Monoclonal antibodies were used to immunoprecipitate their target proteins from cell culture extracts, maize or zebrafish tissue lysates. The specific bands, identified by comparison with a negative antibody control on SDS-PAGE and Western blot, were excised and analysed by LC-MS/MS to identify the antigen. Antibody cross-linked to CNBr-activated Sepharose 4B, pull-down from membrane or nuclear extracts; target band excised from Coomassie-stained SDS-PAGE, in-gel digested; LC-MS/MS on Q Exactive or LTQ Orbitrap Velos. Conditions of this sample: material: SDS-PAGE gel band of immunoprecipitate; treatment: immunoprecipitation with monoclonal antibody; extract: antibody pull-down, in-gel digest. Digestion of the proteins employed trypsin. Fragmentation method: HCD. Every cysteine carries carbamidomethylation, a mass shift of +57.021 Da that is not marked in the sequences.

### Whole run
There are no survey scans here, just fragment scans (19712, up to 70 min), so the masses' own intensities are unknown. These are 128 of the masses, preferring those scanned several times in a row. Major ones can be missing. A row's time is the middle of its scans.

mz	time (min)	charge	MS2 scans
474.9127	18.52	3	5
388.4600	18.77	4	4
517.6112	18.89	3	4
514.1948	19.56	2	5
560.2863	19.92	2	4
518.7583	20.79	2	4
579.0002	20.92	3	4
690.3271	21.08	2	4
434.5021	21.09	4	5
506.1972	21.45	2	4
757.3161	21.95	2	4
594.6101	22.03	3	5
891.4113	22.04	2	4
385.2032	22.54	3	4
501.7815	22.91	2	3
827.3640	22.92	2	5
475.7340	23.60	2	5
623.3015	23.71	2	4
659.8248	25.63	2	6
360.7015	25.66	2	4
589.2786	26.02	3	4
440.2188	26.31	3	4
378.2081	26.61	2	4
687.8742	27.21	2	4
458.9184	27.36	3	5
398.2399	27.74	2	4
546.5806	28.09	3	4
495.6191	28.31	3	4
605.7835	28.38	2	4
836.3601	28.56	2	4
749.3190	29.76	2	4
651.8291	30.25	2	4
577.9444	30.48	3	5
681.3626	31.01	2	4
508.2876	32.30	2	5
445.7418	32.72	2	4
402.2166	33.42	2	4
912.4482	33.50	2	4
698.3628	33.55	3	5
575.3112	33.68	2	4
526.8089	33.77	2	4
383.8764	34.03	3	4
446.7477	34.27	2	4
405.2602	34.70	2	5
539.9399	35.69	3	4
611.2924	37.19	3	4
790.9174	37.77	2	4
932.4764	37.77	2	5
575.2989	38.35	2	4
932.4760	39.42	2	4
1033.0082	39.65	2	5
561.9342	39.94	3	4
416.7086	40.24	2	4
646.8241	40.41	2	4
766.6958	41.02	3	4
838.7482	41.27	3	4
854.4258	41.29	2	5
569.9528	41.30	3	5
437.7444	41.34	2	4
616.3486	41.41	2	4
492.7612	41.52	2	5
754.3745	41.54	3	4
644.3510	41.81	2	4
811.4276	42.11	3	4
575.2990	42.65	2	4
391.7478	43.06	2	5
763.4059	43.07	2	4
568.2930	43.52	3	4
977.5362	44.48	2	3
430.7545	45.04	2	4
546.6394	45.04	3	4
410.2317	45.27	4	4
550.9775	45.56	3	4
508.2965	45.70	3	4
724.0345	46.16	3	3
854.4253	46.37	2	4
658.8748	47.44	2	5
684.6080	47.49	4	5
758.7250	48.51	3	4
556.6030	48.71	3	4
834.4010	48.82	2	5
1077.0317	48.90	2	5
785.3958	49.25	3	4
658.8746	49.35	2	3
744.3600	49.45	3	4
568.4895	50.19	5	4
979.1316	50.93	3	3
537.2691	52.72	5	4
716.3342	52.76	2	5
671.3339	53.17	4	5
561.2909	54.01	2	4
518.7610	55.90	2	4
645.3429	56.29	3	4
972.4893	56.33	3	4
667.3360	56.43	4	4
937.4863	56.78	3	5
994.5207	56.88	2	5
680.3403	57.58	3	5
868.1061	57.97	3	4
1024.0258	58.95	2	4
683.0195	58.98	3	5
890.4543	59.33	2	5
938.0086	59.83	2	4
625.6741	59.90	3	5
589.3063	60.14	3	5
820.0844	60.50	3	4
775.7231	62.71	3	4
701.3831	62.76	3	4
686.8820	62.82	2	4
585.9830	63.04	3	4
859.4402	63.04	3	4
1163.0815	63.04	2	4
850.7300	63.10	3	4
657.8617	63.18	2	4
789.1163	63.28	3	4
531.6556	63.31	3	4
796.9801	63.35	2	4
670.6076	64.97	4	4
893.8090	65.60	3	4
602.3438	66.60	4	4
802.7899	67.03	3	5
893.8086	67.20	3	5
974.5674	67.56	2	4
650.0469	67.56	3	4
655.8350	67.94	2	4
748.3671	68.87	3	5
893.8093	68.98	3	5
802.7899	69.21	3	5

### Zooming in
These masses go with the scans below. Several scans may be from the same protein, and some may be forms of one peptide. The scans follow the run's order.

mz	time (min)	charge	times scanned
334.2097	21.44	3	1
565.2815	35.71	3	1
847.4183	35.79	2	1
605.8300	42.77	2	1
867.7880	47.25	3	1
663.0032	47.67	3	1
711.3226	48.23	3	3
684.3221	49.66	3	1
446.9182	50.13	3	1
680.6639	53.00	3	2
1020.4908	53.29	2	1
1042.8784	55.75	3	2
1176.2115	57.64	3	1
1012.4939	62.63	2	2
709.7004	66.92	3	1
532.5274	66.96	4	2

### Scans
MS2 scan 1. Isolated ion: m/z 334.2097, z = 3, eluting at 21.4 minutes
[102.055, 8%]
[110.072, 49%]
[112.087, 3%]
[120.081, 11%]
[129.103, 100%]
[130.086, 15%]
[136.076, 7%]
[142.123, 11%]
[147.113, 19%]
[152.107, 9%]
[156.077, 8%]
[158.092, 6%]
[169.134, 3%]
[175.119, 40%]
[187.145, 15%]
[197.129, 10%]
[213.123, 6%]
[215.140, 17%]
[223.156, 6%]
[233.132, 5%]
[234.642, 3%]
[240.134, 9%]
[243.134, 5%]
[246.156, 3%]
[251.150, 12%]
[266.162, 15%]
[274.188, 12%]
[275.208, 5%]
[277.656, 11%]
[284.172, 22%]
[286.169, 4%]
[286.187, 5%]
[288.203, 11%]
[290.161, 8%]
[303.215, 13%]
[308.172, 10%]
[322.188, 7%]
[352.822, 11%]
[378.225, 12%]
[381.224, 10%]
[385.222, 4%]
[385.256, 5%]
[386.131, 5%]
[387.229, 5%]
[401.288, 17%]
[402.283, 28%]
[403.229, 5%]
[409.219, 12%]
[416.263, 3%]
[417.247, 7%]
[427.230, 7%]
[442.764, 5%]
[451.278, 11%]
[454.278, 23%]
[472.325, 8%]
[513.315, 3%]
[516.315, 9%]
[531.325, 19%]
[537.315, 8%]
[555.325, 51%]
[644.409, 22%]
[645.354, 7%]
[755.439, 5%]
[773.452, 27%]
Match: VKELEVRK (very strong, 99%)
Ion assignments: Imm-E 102.055, Imm-R-NH3 112.087, y1-H2O 129.103, y1-NH3 130.086, y1 147.113, y2-NH3 286.187, y2 303.215, y6-H2O^2+ 378.225, internal-EVR 385.222, y3-NH3 385.256, y6^2+ 387.229, y3 402.283, y7-NH3^2+ 442.764, y7^2+ 451.278, y4-H2O 513.315, y4 531.325, y5 644.409, y6-H2O 755.439, y6 773.452

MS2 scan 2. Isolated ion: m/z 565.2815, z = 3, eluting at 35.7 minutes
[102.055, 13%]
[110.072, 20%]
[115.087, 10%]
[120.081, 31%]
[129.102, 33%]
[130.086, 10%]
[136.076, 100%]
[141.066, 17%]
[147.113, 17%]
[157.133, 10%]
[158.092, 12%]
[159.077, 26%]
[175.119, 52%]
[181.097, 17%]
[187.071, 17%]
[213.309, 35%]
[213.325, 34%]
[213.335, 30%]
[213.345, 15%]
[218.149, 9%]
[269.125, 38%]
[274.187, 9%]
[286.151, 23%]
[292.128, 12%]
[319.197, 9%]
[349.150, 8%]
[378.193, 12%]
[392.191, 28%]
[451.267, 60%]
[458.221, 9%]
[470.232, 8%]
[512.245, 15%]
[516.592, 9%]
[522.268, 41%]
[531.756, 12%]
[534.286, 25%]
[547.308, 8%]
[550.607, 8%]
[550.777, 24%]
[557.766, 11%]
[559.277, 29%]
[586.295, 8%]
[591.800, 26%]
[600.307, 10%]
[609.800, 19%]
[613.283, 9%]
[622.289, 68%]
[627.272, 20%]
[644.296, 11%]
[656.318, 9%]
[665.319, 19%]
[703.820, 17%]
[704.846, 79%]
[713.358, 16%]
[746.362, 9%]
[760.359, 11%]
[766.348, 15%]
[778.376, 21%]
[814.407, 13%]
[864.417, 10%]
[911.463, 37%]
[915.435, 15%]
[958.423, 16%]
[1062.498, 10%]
Match: ERPEDRPTFDYLR (very strong, 99%)
Ion assignments: a1 102.055, Imm-F 120.081, Imm-Y 136.076, y1-NH3 158.092, y1 175.119, b2-NH3 269.125, b2 286.151, b6^2+ 392.191, y3 451.267, y11^3+ 470.232, b4 512.245, y12^3+ 522.268, y8^2+ 534.286, precursor-H2O^3+ 559.277, y9^2+ 591.800, b10-H2O^2+ 613.283, b10^2+ 622.289, b5 627.272, y10^2+ 656.318, b11^2+ 703.820, y11^2+ 704.846, y5 713.358, b12^2+ 760.359, b6-NH3 766.348, y6 814.407, y7 911.463
Probable second peptide in the scan: GEYQGVFHCAVETAK (3+), giving y1 147.113, b2 187.071, y2 218.149, y3 319.197, y5 547.308, y7 778.376, y8 915.435, y9 1062.498

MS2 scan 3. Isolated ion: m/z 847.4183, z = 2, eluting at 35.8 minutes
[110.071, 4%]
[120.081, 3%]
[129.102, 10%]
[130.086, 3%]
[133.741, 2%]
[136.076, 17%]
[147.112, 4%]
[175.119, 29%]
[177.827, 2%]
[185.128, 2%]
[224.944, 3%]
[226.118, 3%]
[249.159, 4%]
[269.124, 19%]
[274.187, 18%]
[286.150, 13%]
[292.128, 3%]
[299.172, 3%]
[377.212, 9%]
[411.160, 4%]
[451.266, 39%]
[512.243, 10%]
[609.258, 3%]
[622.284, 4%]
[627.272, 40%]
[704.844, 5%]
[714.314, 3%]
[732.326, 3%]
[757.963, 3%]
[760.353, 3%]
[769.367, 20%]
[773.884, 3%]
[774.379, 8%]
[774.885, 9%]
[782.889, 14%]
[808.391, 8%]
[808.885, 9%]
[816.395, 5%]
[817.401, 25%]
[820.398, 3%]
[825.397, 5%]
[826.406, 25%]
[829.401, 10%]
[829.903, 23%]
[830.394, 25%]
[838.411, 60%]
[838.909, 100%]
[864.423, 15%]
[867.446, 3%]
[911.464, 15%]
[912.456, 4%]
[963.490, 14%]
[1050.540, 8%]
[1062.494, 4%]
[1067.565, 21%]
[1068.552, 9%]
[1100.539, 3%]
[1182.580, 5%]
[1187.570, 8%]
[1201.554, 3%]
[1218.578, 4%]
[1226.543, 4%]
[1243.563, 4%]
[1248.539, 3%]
The same neutral mass as scan 2, in a different charge state and at about the same time. Shared peaks include that scan's b4, b5, b10^2+, b12^2+, y1, y3, y7 and y11^2+.
Match: ERPEDRPTFDYLR (very strong, 99%)
Ion assignments: Imm-F 120.081, Imm-Y 136.076, y1 175.119, b2-NH3 269.124, b2 286.150, y3 451.266, b4 512.243, b5-H2O 609.258, b10^2+ 622.284, b5 627.272, y11^2+ 704.844, b12^2+ 760.353, y12-H2O^2+ 773.884, y12-NH3^2+ 774.379, y12-NH3^2+ isotope 774.885, y12^2+ 782.889, precursor-H2O^2+ 838.411, precursor-NH3^2+ 838.909, y7 911.464, y8-NH3 1050.540, y8 1067.565, y9 1182.580, b10-NH3 1226.543, b10 1243.563

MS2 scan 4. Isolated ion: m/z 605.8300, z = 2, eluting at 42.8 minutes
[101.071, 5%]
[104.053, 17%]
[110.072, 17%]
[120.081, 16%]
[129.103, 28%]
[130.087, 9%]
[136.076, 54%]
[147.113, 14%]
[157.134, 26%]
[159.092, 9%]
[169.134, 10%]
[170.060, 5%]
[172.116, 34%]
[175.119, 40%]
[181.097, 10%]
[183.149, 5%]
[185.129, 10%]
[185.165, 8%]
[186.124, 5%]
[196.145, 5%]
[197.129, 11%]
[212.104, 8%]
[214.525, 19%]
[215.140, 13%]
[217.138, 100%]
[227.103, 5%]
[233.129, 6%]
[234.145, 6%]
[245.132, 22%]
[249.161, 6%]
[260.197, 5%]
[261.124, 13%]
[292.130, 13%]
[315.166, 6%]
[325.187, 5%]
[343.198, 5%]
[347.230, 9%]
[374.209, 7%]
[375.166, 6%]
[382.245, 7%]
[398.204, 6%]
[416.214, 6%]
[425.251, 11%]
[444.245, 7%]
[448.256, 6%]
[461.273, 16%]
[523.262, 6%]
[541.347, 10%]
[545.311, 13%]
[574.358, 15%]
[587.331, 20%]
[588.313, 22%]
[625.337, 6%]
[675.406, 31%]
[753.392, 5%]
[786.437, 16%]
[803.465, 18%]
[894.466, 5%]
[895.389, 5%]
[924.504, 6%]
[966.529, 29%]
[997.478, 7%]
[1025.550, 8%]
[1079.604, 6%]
Match: MLYQTINSLK (very strong, 99%)
Ion assignments: Imm-Q 101.071, Imm-M 104.053, y1-H2O 129.103, y1-NH3 130.087, Imm-Y 136.076, y1 147.113, internal-TI-H2O 197.129, internal-TI 215.140, a2 217.138, b2 245.132, y2 260.197, internal-YQ 292.130, internal-INS 315.166, internal-QTI-H2O 325.187, internal-QTI 343.198, y3 347.230, internal-TINS 416.214, y4-NH3 444.245, y4 461.273, y5 574.358, y6 675.406, y7-NH3 786.437, y7 803.465, y8 966.529, y9 1079.604

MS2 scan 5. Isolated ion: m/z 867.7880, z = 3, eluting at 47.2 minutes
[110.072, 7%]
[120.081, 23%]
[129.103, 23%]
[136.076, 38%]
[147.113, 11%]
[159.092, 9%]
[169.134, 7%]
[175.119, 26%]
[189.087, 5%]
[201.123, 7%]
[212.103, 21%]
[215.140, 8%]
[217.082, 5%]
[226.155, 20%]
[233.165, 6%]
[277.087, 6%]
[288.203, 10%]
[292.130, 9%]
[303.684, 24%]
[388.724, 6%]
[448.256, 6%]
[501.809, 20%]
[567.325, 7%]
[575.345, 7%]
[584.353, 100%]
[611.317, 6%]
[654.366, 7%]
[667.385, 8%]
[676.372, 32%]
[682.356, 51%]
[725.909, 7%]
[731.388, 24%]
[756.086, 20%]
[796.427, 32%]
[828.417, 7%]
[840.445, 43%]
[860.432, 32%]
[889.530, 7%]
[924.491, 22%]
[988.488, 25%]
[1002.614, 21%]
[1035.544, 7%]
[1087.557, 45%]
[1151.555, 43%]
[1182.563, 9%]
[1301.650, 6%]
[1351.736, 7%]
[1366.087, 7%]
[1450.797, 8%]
Match: KPKPNPNLLFSDVYQEM(ox)PAQLR (very strong, 99%)
Ion assignments: Imm-F 120.081, Imm-Y 136.076, y1 175.119, internal-PN 212.103, b2 226.155, internal-EM(ox) 277.087, y2 288.203, internal-YQ 292.130, b7^2+ 388.724, b9^2+ 501.809, y5-NH3 567.325, b10^2+ 575.345, y5 584.353, y6-CH4SO 667.385, b12^2+ 676.372, b13^2+ 725.909, y6 731.388, y7-CH4SO 796.427, y7 860.432, b8 889.530, y8-CH4SO 924.491, y8 988.488, b9 1002.614, y9-CH4SO 1087.557, y9 1151.555, y11-CH4SO 1301.650, b12 1351.736, b13 1450.797

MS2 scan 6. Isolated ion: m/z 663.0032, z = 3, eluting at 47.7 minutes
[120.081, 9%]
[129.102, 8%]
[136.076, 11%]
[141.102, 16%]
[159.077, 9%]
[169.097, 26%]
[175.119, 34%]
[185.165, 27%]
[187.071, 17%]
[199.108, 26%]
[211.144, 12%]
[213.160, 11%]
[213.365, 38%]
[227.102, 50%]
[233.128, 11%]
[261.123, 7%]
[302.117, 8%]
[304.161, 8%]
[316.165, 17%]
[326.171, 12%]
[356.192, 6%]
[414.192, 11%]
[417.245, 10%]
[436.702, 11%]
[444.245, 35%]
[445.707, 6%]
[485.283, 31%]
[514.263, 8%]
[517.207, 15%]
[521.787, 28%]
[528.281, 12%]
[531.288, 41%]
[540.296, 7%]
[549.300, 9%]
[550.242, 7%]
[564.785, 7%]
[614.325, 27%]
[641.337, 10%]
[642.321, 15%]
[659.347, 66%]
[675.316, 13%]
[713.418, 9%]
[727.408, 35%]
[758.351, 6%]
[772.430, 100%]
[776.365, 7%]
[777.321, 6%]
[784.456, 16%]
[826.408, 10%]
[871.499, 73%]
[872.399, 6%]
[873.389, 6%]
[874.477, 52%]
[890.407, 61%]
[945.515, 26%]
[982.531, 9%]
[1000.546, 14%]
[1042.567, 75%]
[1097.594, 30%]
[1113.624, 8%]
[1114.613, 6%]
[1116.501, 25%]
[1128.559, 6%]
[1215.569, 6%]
Match: IPYPGM(ox)TNPEVIQNLER (very strong, 99%)
Ion assignments: Imm-Y 136.076, y1 175.119, internal-VI-CO 185.165, internal-PE-CO 199.108, b2 211.144, internal-VI 213.160, internal-PE 227.102, internal-PY-CO 233.128, internal-PY 261.123, internal-PGM(ox) 302.117, y2 304.161, internal-PEV 326.171, b3-H2O 356.192, y3 417.245, y4-NH3 514.263, internal-PGM(ox)TN 517.207, b5 528.281, y4 531.288, y9-H2O^2+ 540.296, y9^2+ 549.300, y5-H2O 641.337, y5-NH3 642.321, y5 659.347, b6 675.316, b7-H2O 758.351, y6 772.430, b7 776.365, b8-CH4SO 826.408, y7 871.499, b8-H2O 872.399, b8 890.407, y8-H2O 982.531, y8 1000.546, y9 1097.594, b10 1116.501, b11 1215.569

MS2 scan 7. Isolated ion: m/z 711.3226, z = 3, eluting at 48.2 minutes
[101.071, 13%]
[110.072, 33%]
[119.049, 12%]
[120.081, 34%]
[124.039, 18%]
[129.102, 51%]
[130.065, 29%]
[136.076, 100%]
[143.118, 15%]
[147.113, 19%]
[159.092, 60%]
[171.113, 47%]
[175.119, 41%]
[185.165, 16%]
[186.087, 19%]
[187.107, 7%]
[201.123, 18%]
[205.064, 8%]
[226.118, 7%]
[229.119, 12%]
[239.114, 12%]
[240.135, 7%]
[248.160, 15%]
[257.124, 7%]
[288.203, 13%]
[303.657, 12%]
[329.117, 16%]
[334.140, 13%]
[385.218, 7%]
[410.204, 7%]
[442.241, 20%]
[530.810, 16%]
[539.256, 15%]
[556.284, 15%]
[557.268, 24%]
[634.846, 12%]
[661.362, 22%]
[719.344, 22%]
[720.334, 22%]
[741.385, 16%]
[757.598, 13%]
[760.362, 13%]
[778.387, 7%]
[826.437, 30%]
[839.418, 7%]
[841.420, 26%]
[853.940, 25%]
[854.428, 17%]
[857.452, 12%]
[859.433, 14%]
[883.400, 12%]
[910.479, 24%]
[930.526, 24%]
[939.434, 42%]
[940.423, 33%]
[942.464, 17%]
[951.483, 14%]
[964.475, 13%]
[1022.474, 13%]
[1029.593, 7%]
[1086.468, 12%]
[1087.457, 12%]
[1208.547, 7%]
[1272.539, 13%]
Match: LGAGQFGEVWM(ox)GYYN(deam)GHTK (moderate, 80%)
Ion assignments: Imm-Q 101.071, Imm-H 110.072, Imm-F 120.081, y1-H2O 129.102, Imm-Y 136.076, a2 143.118, y1 147.113, Imm-W 159.092, b2 171.113, internal-GQ 186.087, internal-EV-CO 201.123, internal-M(ox)G 205.064, internal-EV 229.119, internal-HT 239.114, y2 248.160, internal-AGQ 257.124, internal-FGE 334.140, y3 385.218, b5-NH3 410.204, y4 442.241, y5-H2O 539.256, b6-H2O 556.284, y5 557.268, y6 720.334, b8 760.362, b9-H2O 841.420, b9 859.433, y7 883.400, y8 940.423, y9 1087.457

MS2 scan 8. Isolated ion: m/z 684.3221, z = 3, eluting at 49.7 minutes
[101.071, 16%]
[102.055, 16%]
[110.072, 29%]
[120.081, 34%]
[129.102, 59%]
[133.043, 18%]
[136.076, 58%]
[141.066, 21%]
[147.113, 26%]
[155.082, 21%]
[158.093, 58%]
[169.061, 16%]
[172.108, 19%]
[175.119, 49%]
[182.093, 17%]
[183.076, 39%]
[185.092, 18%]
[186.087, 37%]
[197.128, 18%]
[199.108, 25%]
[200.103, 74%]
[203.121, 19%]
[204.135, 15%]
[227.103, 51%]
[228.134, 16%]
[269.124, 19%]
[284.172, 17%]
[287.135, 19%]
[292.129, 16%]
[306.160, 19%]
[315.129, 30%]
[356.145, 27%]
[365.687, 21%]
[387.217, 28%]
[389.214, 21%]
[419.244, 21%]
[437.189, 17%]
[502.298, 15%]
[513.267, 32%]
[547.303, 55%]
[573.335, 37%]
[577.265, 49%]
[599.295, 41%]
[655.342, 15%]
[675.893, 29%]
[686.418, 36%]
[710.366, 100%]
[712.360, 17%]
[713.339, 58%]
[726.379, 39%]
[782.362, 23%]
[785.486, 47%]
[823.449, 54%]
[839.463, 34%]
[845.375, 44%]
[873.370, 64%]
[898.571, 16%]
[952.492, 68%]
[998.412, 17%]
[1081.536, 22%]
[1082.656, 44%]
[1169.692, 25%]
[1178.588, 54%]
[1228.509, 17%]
Match: MVRPDNCPEELYQLMR (very strong, 99%)
Ion assignments: Imm-Q 101.071, Imm-E 102.055, Imm-C(cam) 133.043, Imm-Y 136.076, y1-NH3 158.093, y1 175.119, a2 203.121, y2 306.160, internal-PEE 356.145, b3 387.217, y3 419.244, b7^2+ 437.189, y4 547.303, b5 599.295, y5 710.366, b6 713.339, y6 823.449, a7 845.375, b7 873.370, y7 952.492, y8 1081.536, y9 1178.588, b10 1228.509

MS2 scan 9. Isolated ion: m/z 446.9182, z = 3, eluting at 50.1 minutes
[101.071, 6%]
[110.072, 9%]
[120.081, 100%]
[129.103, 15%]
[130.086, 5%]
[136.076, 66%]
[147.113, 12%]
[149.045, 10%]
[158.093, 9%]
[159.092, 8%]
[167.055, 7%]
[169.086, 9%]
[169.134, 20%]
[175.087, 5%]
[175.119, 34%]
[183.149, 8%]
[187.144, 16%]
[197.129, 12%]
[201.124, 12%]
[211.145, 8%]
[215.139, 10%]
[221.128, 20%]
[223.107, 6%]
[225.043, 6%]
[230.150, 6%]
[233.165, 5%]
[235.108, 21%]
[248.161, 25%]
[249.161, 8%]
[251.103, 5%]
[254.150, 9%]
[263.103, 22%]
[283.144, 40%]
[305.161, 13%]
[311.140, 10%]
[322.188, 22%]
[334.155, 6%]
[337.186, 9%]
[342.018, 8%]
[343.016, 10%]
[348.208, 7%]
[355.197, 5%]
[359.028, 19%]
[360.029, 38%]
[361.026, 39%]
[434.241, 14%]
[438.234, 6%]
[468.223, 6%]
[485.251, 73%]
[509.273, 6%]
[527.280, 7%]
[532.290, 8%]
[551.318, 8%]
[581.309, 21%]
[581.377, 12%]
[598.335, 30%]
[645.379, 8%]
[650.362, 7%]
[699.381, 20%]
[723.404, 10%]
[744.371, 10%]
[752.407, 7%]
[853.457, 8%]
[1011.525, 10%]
Match: LPVGTTATLYFR (very strong, 99%)
Ion assignments: Imm-F 120.081, Imm-Y 136.076, y1-NH3 158.093, internal-PV-CO 169.134, y1 175.119, a2 183.149, internal-TL-CO 187.144, internal-PV 197.129, b2 211.145, internal-TL 215.139, internal-PVG 254.150, internal-YF-CO 283.144, y2-NH3 305.161, internal-YF 311.140, y2 322.188, internal-PVGT 355.197, y3-NH3 468.223, y3 485.251, internal-PVGTTA 527.280, b6-H2O 551.318, y4-NH3 581.309, y4 598.335, y5 699.381, b8-H2O 723.404, y6-H2O 752.407, y7-H2O 853.457, y9-H2O 1011.525

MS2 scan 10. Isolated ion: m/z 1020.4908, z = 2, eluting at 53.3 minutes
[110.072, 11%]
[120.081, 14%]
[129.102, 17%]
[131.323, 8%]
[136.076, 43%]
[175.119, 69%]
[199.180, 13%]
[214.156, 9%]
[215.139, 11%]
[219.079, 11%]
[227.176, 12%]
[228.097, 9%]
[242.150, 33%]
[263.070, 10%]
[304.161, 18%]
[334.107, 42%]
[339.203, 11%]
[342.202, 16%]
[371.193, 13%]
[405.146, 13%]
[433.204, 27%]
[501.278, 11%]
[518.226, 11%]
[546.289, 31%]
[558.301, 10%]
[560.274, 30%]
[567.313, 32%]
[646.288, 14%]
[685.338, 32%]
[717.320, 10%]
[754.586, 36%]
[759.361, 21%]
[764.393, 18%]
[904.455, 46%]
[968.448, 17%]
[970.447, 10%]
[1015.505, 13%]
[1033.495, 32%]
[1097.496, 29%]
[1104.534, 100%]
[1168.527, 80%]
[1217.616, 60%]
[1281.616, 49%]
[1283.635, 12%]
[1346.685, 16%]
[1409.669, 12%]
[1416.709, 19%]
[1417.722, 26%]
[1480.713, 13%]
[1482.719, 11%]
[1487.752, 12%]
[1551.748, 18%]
Match: LLDM(ox)AAQIAEGM(ox)AFIEER (very strong, 99%)
Ion assignments: Imm-F 120.081, y1 175.119, a2 199.180, b2 227.176, y2 304.161, internal-DM(ox)A 334.107, b3 342.202, internal-IAEG 371.193, internal-DM(ox)AA 405.146, y3 433.204, y4 546.289, b5 560.274, b6-CH4SO 567.313, y6 764.393, y8-CH4SO 904.455, y8 968.448, y9-CH4SO 1033.495, y9 1097.496, y10-CH4SO 1104.534, y10 1168.527, y11-CH4SO 1217.616, y11 1281.616, b13-CH4SO 1283.635, y12 1409.669, y13-CH4SO 1416.709, y13-CH4SO isotope 1417.722, y13 1480.713, y14-CH4SO 1487.752, y14 1551.748

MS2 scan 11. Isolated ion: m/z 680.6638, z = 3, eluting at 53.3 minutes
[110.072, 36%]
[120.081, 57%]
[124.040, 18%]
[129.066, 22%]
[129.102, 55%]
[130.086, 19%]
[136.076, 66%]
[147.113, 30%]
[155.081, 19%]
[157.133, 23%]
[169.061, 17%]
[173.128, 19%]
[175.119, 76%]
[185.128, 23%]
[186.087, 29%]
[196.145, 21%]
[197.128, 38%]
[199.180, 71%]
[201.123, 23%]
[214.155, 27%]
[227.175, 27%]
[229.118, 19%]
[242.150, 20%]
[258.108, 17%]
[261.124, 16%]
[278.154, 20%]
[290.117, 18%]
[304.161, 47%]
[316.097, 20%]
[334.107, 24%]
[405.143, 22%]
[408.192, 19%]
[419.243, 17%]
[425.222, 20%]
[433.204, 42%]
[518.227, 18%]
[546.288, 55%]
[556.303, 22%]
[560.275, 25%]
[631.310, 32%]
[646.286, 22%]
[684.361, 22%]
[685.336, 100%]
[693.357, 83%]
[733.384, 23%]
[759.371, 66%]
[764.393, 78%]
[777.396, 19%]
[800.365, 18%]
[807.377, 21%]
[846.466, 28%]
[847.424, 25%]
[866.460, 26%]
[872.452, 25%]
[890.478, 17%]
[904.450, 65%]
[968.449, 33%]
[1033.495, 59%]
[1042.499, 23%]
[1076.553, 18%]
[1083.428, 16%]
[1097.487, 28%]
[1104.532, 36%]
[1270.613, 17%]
Same neutral mass as scan 10, in a different charge state and at about the same time. Recurring here: that scan's b5, y1, y2, y3, y4, y6, y8 and y9.
Match: LLDM(ox)AAQIAEGM(ox)AFIEER (very strong, 99%)
Ion assignments: Imm-F 120.081, y1 175.119, a2 199.180, b2 227.175, internal-AEG 258.108, internal-M(ox)AA 290.117, y2 304.161, internal-DM(ox)A 334.107, internal-DM(ox)AA 405.143, y3 433.204, y4 546.288, b5 560.275, b6 631.310, y5 693.357, b7 759.371, y6 764.393, b8 872.452, y8-CH4SO 904.450, y8 968.449, y9-CH4SO 1033.495, y9 1097.487, y10-CH4SO 1104.532

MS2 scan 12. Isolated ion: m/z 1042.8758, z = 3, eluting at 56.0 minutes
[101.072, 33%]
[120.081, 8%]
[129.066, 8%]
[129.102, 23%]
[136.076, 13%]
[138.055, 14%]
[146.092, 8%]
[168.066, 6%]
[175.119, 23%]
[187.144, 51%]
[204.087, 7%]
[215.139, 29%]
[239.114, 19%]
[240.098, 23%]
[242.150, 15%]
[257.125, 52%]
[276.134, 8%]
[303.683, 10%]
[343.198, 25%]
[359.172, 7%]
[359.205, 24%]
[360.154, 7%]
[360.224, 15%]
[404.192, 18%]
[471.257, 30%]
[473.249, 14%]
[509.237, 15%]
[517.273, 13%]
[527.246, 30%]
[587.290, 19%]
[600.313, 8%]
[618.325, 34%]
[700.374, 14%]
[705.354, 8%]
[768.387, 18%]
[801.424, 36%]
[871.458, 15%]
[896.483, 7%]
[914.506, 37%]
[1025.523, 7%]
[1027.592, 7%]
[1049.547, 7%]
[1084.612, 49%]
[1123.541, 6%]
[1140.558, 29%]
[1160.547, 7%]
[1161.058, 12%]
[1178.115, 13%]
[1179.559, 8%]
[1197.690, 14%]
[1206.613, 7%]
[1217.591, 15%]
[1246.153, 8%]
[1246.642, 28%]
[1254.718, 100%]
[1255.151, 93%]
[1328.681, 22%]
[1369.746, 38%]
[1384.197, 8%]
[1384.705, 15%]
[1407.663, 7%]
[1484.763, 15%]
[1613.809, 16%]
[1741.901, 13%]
Match: TLQQFPGGSIDLQKEDN(deam)GIGILTLNNPSR (very strong, 99%)
Ion assignments: Imm-Q 101.072, Imm-F 120.081, y1 175.119, a2 187.144, b2 215.139, internal-LQ 242.150, internal-QQ 257.125, internal-QF 276.134, b3 343.198, internal-FPGG 359.172, y3 359.205, internal-QQF 404.192, b4 471.257, y4 473.249, internal-PGGSID 527.246, y5 587.290, b5-H2O 600.313, b5 618.325, y6 700.374, y7 801.424, y16^2+ 871.458, y8 914.506, y9 1027.592, y19^2+ 1049.547, y10 1084.612, y22^2+ 1178.115, y11 1197.690, y23^2+ 1206.613, y24-H2O^2+ 1246.153, y24-NH3^2+ 1246.642, y12 1254.718, y24^2+ 1255.151, y25^2+ 1328.681, y13 1369.746, y26-NH3^2+ 1384.197, b26^2+ 1384.705, y14 1484.763, y15 1613.809, y16 1741.901

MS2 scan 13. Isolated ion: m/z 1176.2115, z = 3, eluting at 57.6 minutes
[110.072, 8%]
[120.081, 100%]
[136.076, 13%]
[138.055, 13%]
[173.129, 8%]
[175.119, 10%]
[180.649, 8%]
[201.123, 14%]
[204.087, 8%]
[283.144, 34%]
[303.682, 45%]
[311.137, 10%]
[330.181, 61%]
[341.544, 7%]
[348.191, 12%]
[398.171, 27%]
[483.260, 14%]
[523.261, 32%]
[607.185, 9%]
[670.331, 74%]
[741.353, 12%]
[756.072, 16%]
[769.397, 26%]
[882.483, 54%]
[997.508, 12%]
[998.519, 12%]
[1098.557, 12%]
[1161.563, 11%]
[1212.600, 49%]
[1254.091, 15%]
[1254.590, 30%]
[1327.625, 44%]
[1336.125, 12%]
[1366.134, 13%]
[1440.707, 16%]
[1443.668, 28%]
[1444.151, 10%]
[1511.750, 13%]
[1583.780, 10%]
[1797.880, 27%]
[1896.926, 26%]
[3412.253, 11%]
Match: ISFYMTNYGEEGTHVGSAAALDNTDLVFGQYR (very strong, 99%)
Ion assignments: Imm-H 110.072, Imm-F 120.081, Imm-Y 136.076, a2 173.129, y1 175.119, b2 201.123, internal-FY-CO 283.144, internal-FY 311.137, b3-H2O 330.181, b3 348.191, internal-SFY 398.171, y4 523.261, y5 670.331, y6 769.397, y7 882.483, y8 997.508, y8 isotope 998.519, y9 1098.557, y10 1212.600, y24^2+ 1254.091, y24^2+ isotope 1254.590, y11 1327.625, y12 1440.707, y13 1511.750, y17 1797.880, y18 1896.926

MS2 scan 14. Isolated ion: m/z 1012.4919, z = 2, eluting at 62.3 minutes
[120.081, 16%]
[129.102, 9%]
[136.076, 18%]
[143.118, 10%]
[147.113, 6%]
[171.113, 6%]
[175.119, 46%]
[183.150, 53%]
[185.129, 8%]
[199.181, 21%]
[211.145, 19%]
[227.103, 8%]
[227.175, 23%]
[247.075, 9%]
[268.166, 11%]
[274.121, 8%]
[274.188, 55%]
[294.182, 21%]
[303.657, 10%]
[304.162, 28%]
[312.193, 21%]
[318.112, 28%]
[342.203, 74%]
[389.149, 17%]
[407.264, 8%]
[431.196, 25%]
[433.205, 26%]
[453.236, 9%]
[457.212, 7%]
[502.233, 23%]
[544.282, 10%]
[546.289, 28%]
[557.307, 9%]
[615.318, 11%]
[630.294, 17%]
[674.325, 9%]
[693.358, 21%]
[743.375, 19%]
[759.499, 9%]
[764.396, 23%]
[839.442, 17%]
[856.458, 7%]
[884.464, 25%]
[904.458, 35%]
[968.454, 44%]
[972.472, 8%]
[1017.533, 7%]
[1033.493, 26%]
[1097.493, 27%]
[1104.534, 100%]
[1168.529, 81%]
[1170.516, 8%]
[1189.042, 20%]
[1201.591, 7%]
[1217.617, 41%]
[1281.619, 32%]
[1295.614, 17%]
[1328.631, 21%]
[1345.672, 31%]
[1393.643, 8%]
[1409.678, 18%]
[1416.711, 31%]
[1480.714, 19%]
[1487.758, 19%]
Against scan 10, this peptide measures about 16.00 Da lighter. Recurring here: scan 10's y4, y6, y8, y9, y10, y11, y12 and y13. Moved by the same mass: that scan's b5 to 544.282.
Match: LLDMAAQIAEGM(ox)AFIEER (very strong, 99%)
Ion assignments: Imm-F 120.081, y1 175.119, internal-IA 185.129, a2 199.181, b2 227.175, internal-DM 247.075, internal-MAA 274.121, y2 304.162, internal-DMA 318.112, b3 342.203, internal-DMAA 389.149, internal-LDMA 431.196, y3 433.205, b5 544.282, y4 546.289, b6 615.318, y5 693.358, b7 743.375, y6 764.396, b8-NH3 839.442, b8 856.458, y8-CH4SO 904.458, y8 968.454, y9-CH4SO 1033.493, y9 1097.493, y10-CH4SO 1104.534, y10 1168.529, y11-CH4SO 1217.617, y11 1281.619, y12-CH4SO 1345.672, y12 1409.678, y13-CH4SO 1416.711, y13 1480.714, y14-CH4SO 1487.758

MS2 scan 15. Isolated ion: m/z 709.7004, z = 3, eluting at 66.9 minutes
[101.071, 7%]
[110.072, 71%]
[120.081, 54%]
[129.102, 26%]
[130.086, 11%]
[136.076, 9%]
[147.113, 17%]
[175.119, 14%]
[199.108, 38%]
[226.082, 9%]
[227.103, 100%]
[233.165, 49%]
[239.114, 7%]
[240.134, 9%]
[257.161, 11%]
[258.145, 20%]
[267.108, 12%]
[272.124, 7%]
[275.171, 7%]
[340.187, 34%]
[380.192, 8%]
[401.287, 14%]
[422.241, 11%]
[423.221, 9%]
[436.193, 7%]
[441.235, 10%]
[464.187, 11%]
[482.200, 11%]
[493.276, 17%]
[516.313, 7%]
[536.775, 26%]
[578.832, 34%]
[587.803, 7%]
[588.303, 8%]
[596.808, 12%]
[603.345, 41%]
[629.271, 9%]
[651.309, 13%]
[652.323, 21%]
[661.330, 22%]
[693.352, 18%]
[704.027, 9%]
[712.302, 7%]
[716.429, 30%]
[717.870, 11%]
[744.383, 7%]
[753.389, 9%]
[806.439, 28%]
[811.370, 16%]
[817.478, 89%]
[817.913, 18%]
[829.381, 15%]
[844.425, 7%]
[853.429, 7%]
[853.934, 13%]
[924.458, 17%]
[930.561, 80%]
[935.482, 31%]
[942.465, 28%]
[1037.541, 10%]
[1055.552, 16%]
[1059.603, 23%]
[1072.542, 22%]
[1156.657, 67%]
Match: ENTHFTVLIHELAEAFQK (very strong, 99%)
Ion assignments: Imm-Q 101.071, Imm-H 110.072, Imm-F 120.081, y1-H2O 129.102, y1-NH3 130.086, y1 147.113, b2-H2O 226.082, internal-TH 239.114, y2-H2O 257.161, y2-NH3 258.145, internal-HE 267.108, internal-AEA 272.124, y2 275.171, internal-IHE 380.192, y3 422.241, b4-H2O 464.187, b4 482.200, y4 493.276, y9^2+ 536.775, b10-H2O^2+ 587.803, b10-H2O^2+ isotope 588.303, b10^2+ 596.808, b5 629.271, b11-H2O^2+ 652.323, b11^2+ 661.330, y6 693.352, precursor-NH3^3+ 704.027, b6-H2O 712.302, b12^2+ 717.870, b13-H2O^2+ 744.383, b13^2+ 753.389, y7 806.439, b7-H2O 811.370, b14^2+ 817.913, b7 829.381, b15-H2O^2+ 844.425, b15^2+ 853.429, b15^2+ isotope 853.934, b8-H2O 924.458, y8 935.482, b8 942.465, b9-H2O 1037.541, b9 1055.552, y9 1072.542
Probable second peptide in the scan: FIPEITISDILR (2+), giving y1 175.119, y3 401.287, y4 516.313, y5 603.345, y6 716.429, y7 817.478, y8 930.561, y9 1059.603, y10 1156.657

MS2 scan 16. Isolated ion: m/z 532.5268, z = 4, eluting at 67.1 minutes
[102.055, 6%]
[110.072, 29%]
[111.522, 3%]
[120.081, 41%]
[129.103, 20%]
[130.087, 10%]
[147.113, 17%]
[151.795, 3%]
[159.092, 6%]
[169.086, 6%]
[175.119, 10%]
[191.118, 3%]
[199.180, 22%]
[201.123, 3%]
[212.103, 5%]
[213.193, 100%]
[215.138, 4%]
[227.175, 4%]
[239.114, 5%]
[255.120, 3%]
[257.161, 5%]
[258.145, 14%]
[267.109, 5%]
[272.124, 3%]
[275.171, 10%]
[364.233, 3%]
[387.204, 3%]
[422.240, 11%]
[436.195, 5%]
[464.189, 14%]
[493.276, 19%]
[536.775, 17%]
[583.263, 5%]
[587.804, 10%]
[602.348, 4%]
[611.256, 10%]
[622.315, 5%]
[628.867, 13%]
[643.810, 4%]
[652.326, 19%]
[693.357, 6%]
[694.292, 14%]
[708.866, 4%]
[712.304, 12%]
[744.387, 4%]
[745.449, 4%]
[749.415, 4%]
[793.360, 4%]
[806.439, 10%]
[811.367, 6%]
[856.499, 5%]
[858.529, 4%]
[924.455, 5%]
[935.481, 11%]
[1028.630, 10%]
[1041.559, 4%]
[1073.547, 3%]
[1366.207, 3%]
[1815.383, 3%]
The same neutral mass as scan 15, at another charge and at about the same time. Recurring here: scan 15's y1, y2, y3, y4, y6, y7, y8 and y9^2+.
Match: ENTHFTVLIHELAEAFQK (very strong, 99%)
Ion assignments: a1 102.055, Imm-H 110.072, Imm-F 120.081, y1-H2O 129.103, y1-NH3 130.087, y1 147.113, internal-LI-CO 199.180, internal-TV 201.123, internal-LI 227.175, internal-TH 239.114, y2-H2O 257.161, y2-NH3 258.145, internal-HE 267.109, internal-AEA 272.124, y2 275.171, internal-LIH 364.233, y3 422.240, b4-H2O 464.189, y4 493.276, y9^2+ 536.775, b10-H2O^2+ 587.804, b5-H2O 611.256, y5 622.315, b11-H2O^2+ 652.326, y6 693.357, b12-H2O^2+ 708.866, b6-H2O 712.304, b13-H2O^2+ 744.387, y7 806.439, b7-H2O 811.367, b8-H2O 924.455, y8 935.481

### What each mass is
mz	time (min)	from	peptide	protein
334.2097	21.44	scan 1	VKELEVRK	NDUFB5
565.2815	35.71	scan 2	ERPEDRPTFDYLR	LCK
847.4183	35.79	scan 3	ERPEDRPTFDYLR	LCK
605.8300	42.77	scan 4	MLYQTINSLK	CHI3L2
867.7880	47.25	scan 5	KPKPNPNLLFSDVYQEM(ox)PAQLR	BCKDHA
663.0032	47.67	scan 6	IPYPGM(ox)TNPEVIQNLER	LCK
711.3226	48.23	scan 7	LGAGQFGEVWM(ox)GYYN(deam)GHTK (uncertain)	LCK, if the peptide is right
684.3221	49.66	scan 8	MVRPDNCPEELYQLMR	LCK
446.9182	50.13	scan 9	LPVGTTATLYFR	TECR
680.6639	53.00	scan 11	LLDM(ox)AAQIAEGM(ox)AFIEER	LCK
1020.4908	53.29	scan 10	LLDM(ox)AAQIAEGM(ox)AFIEER	LCK
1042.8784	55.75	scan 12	TLQQFPGGSIDLQKEDN(deam)GIGILTLNNPSR	ECHDC1
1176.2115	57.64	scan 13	ISFYMTNYGEEGTHVGSAAALDNTDLVFGQYR	BCKDHA
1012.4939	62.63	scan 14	LLDMAAQIAEGM(ox)AFIEER	LCK
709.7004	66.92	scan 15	ENTHFTVLIHELAEAFQK	CHI3L2
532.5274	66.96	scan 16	ENTHFTVLIHELAEAFQK	CHI3L2

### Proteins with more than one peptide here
- Scans 2, 3, 6, 8, 10, 11 and 14: 4 peptides of Tyrosine-protein kinase Lck (LCK, P06239, Homo sapiens). These scans cover residues 341-358, 439-455, 459-474 and 479-491 of its 509 residues. Scan 7 may belong here too.
- Scans 4, 15 and 16: 2 peptides of Chitinase-3-like protein 2 (CHI3L2, Q15782, Homo sapiens). These scans cover residues 80-89 and 151-168 of its 390 residues.
- Scans 5 and 13: 2 peptides of 2-oxoisovalerate dehydrogenase subunit alpha, mitochondrial (BCKDHA, P12694, Homo sapiens). These scans cover residues 128-159 and 400-421 of its 445 residues.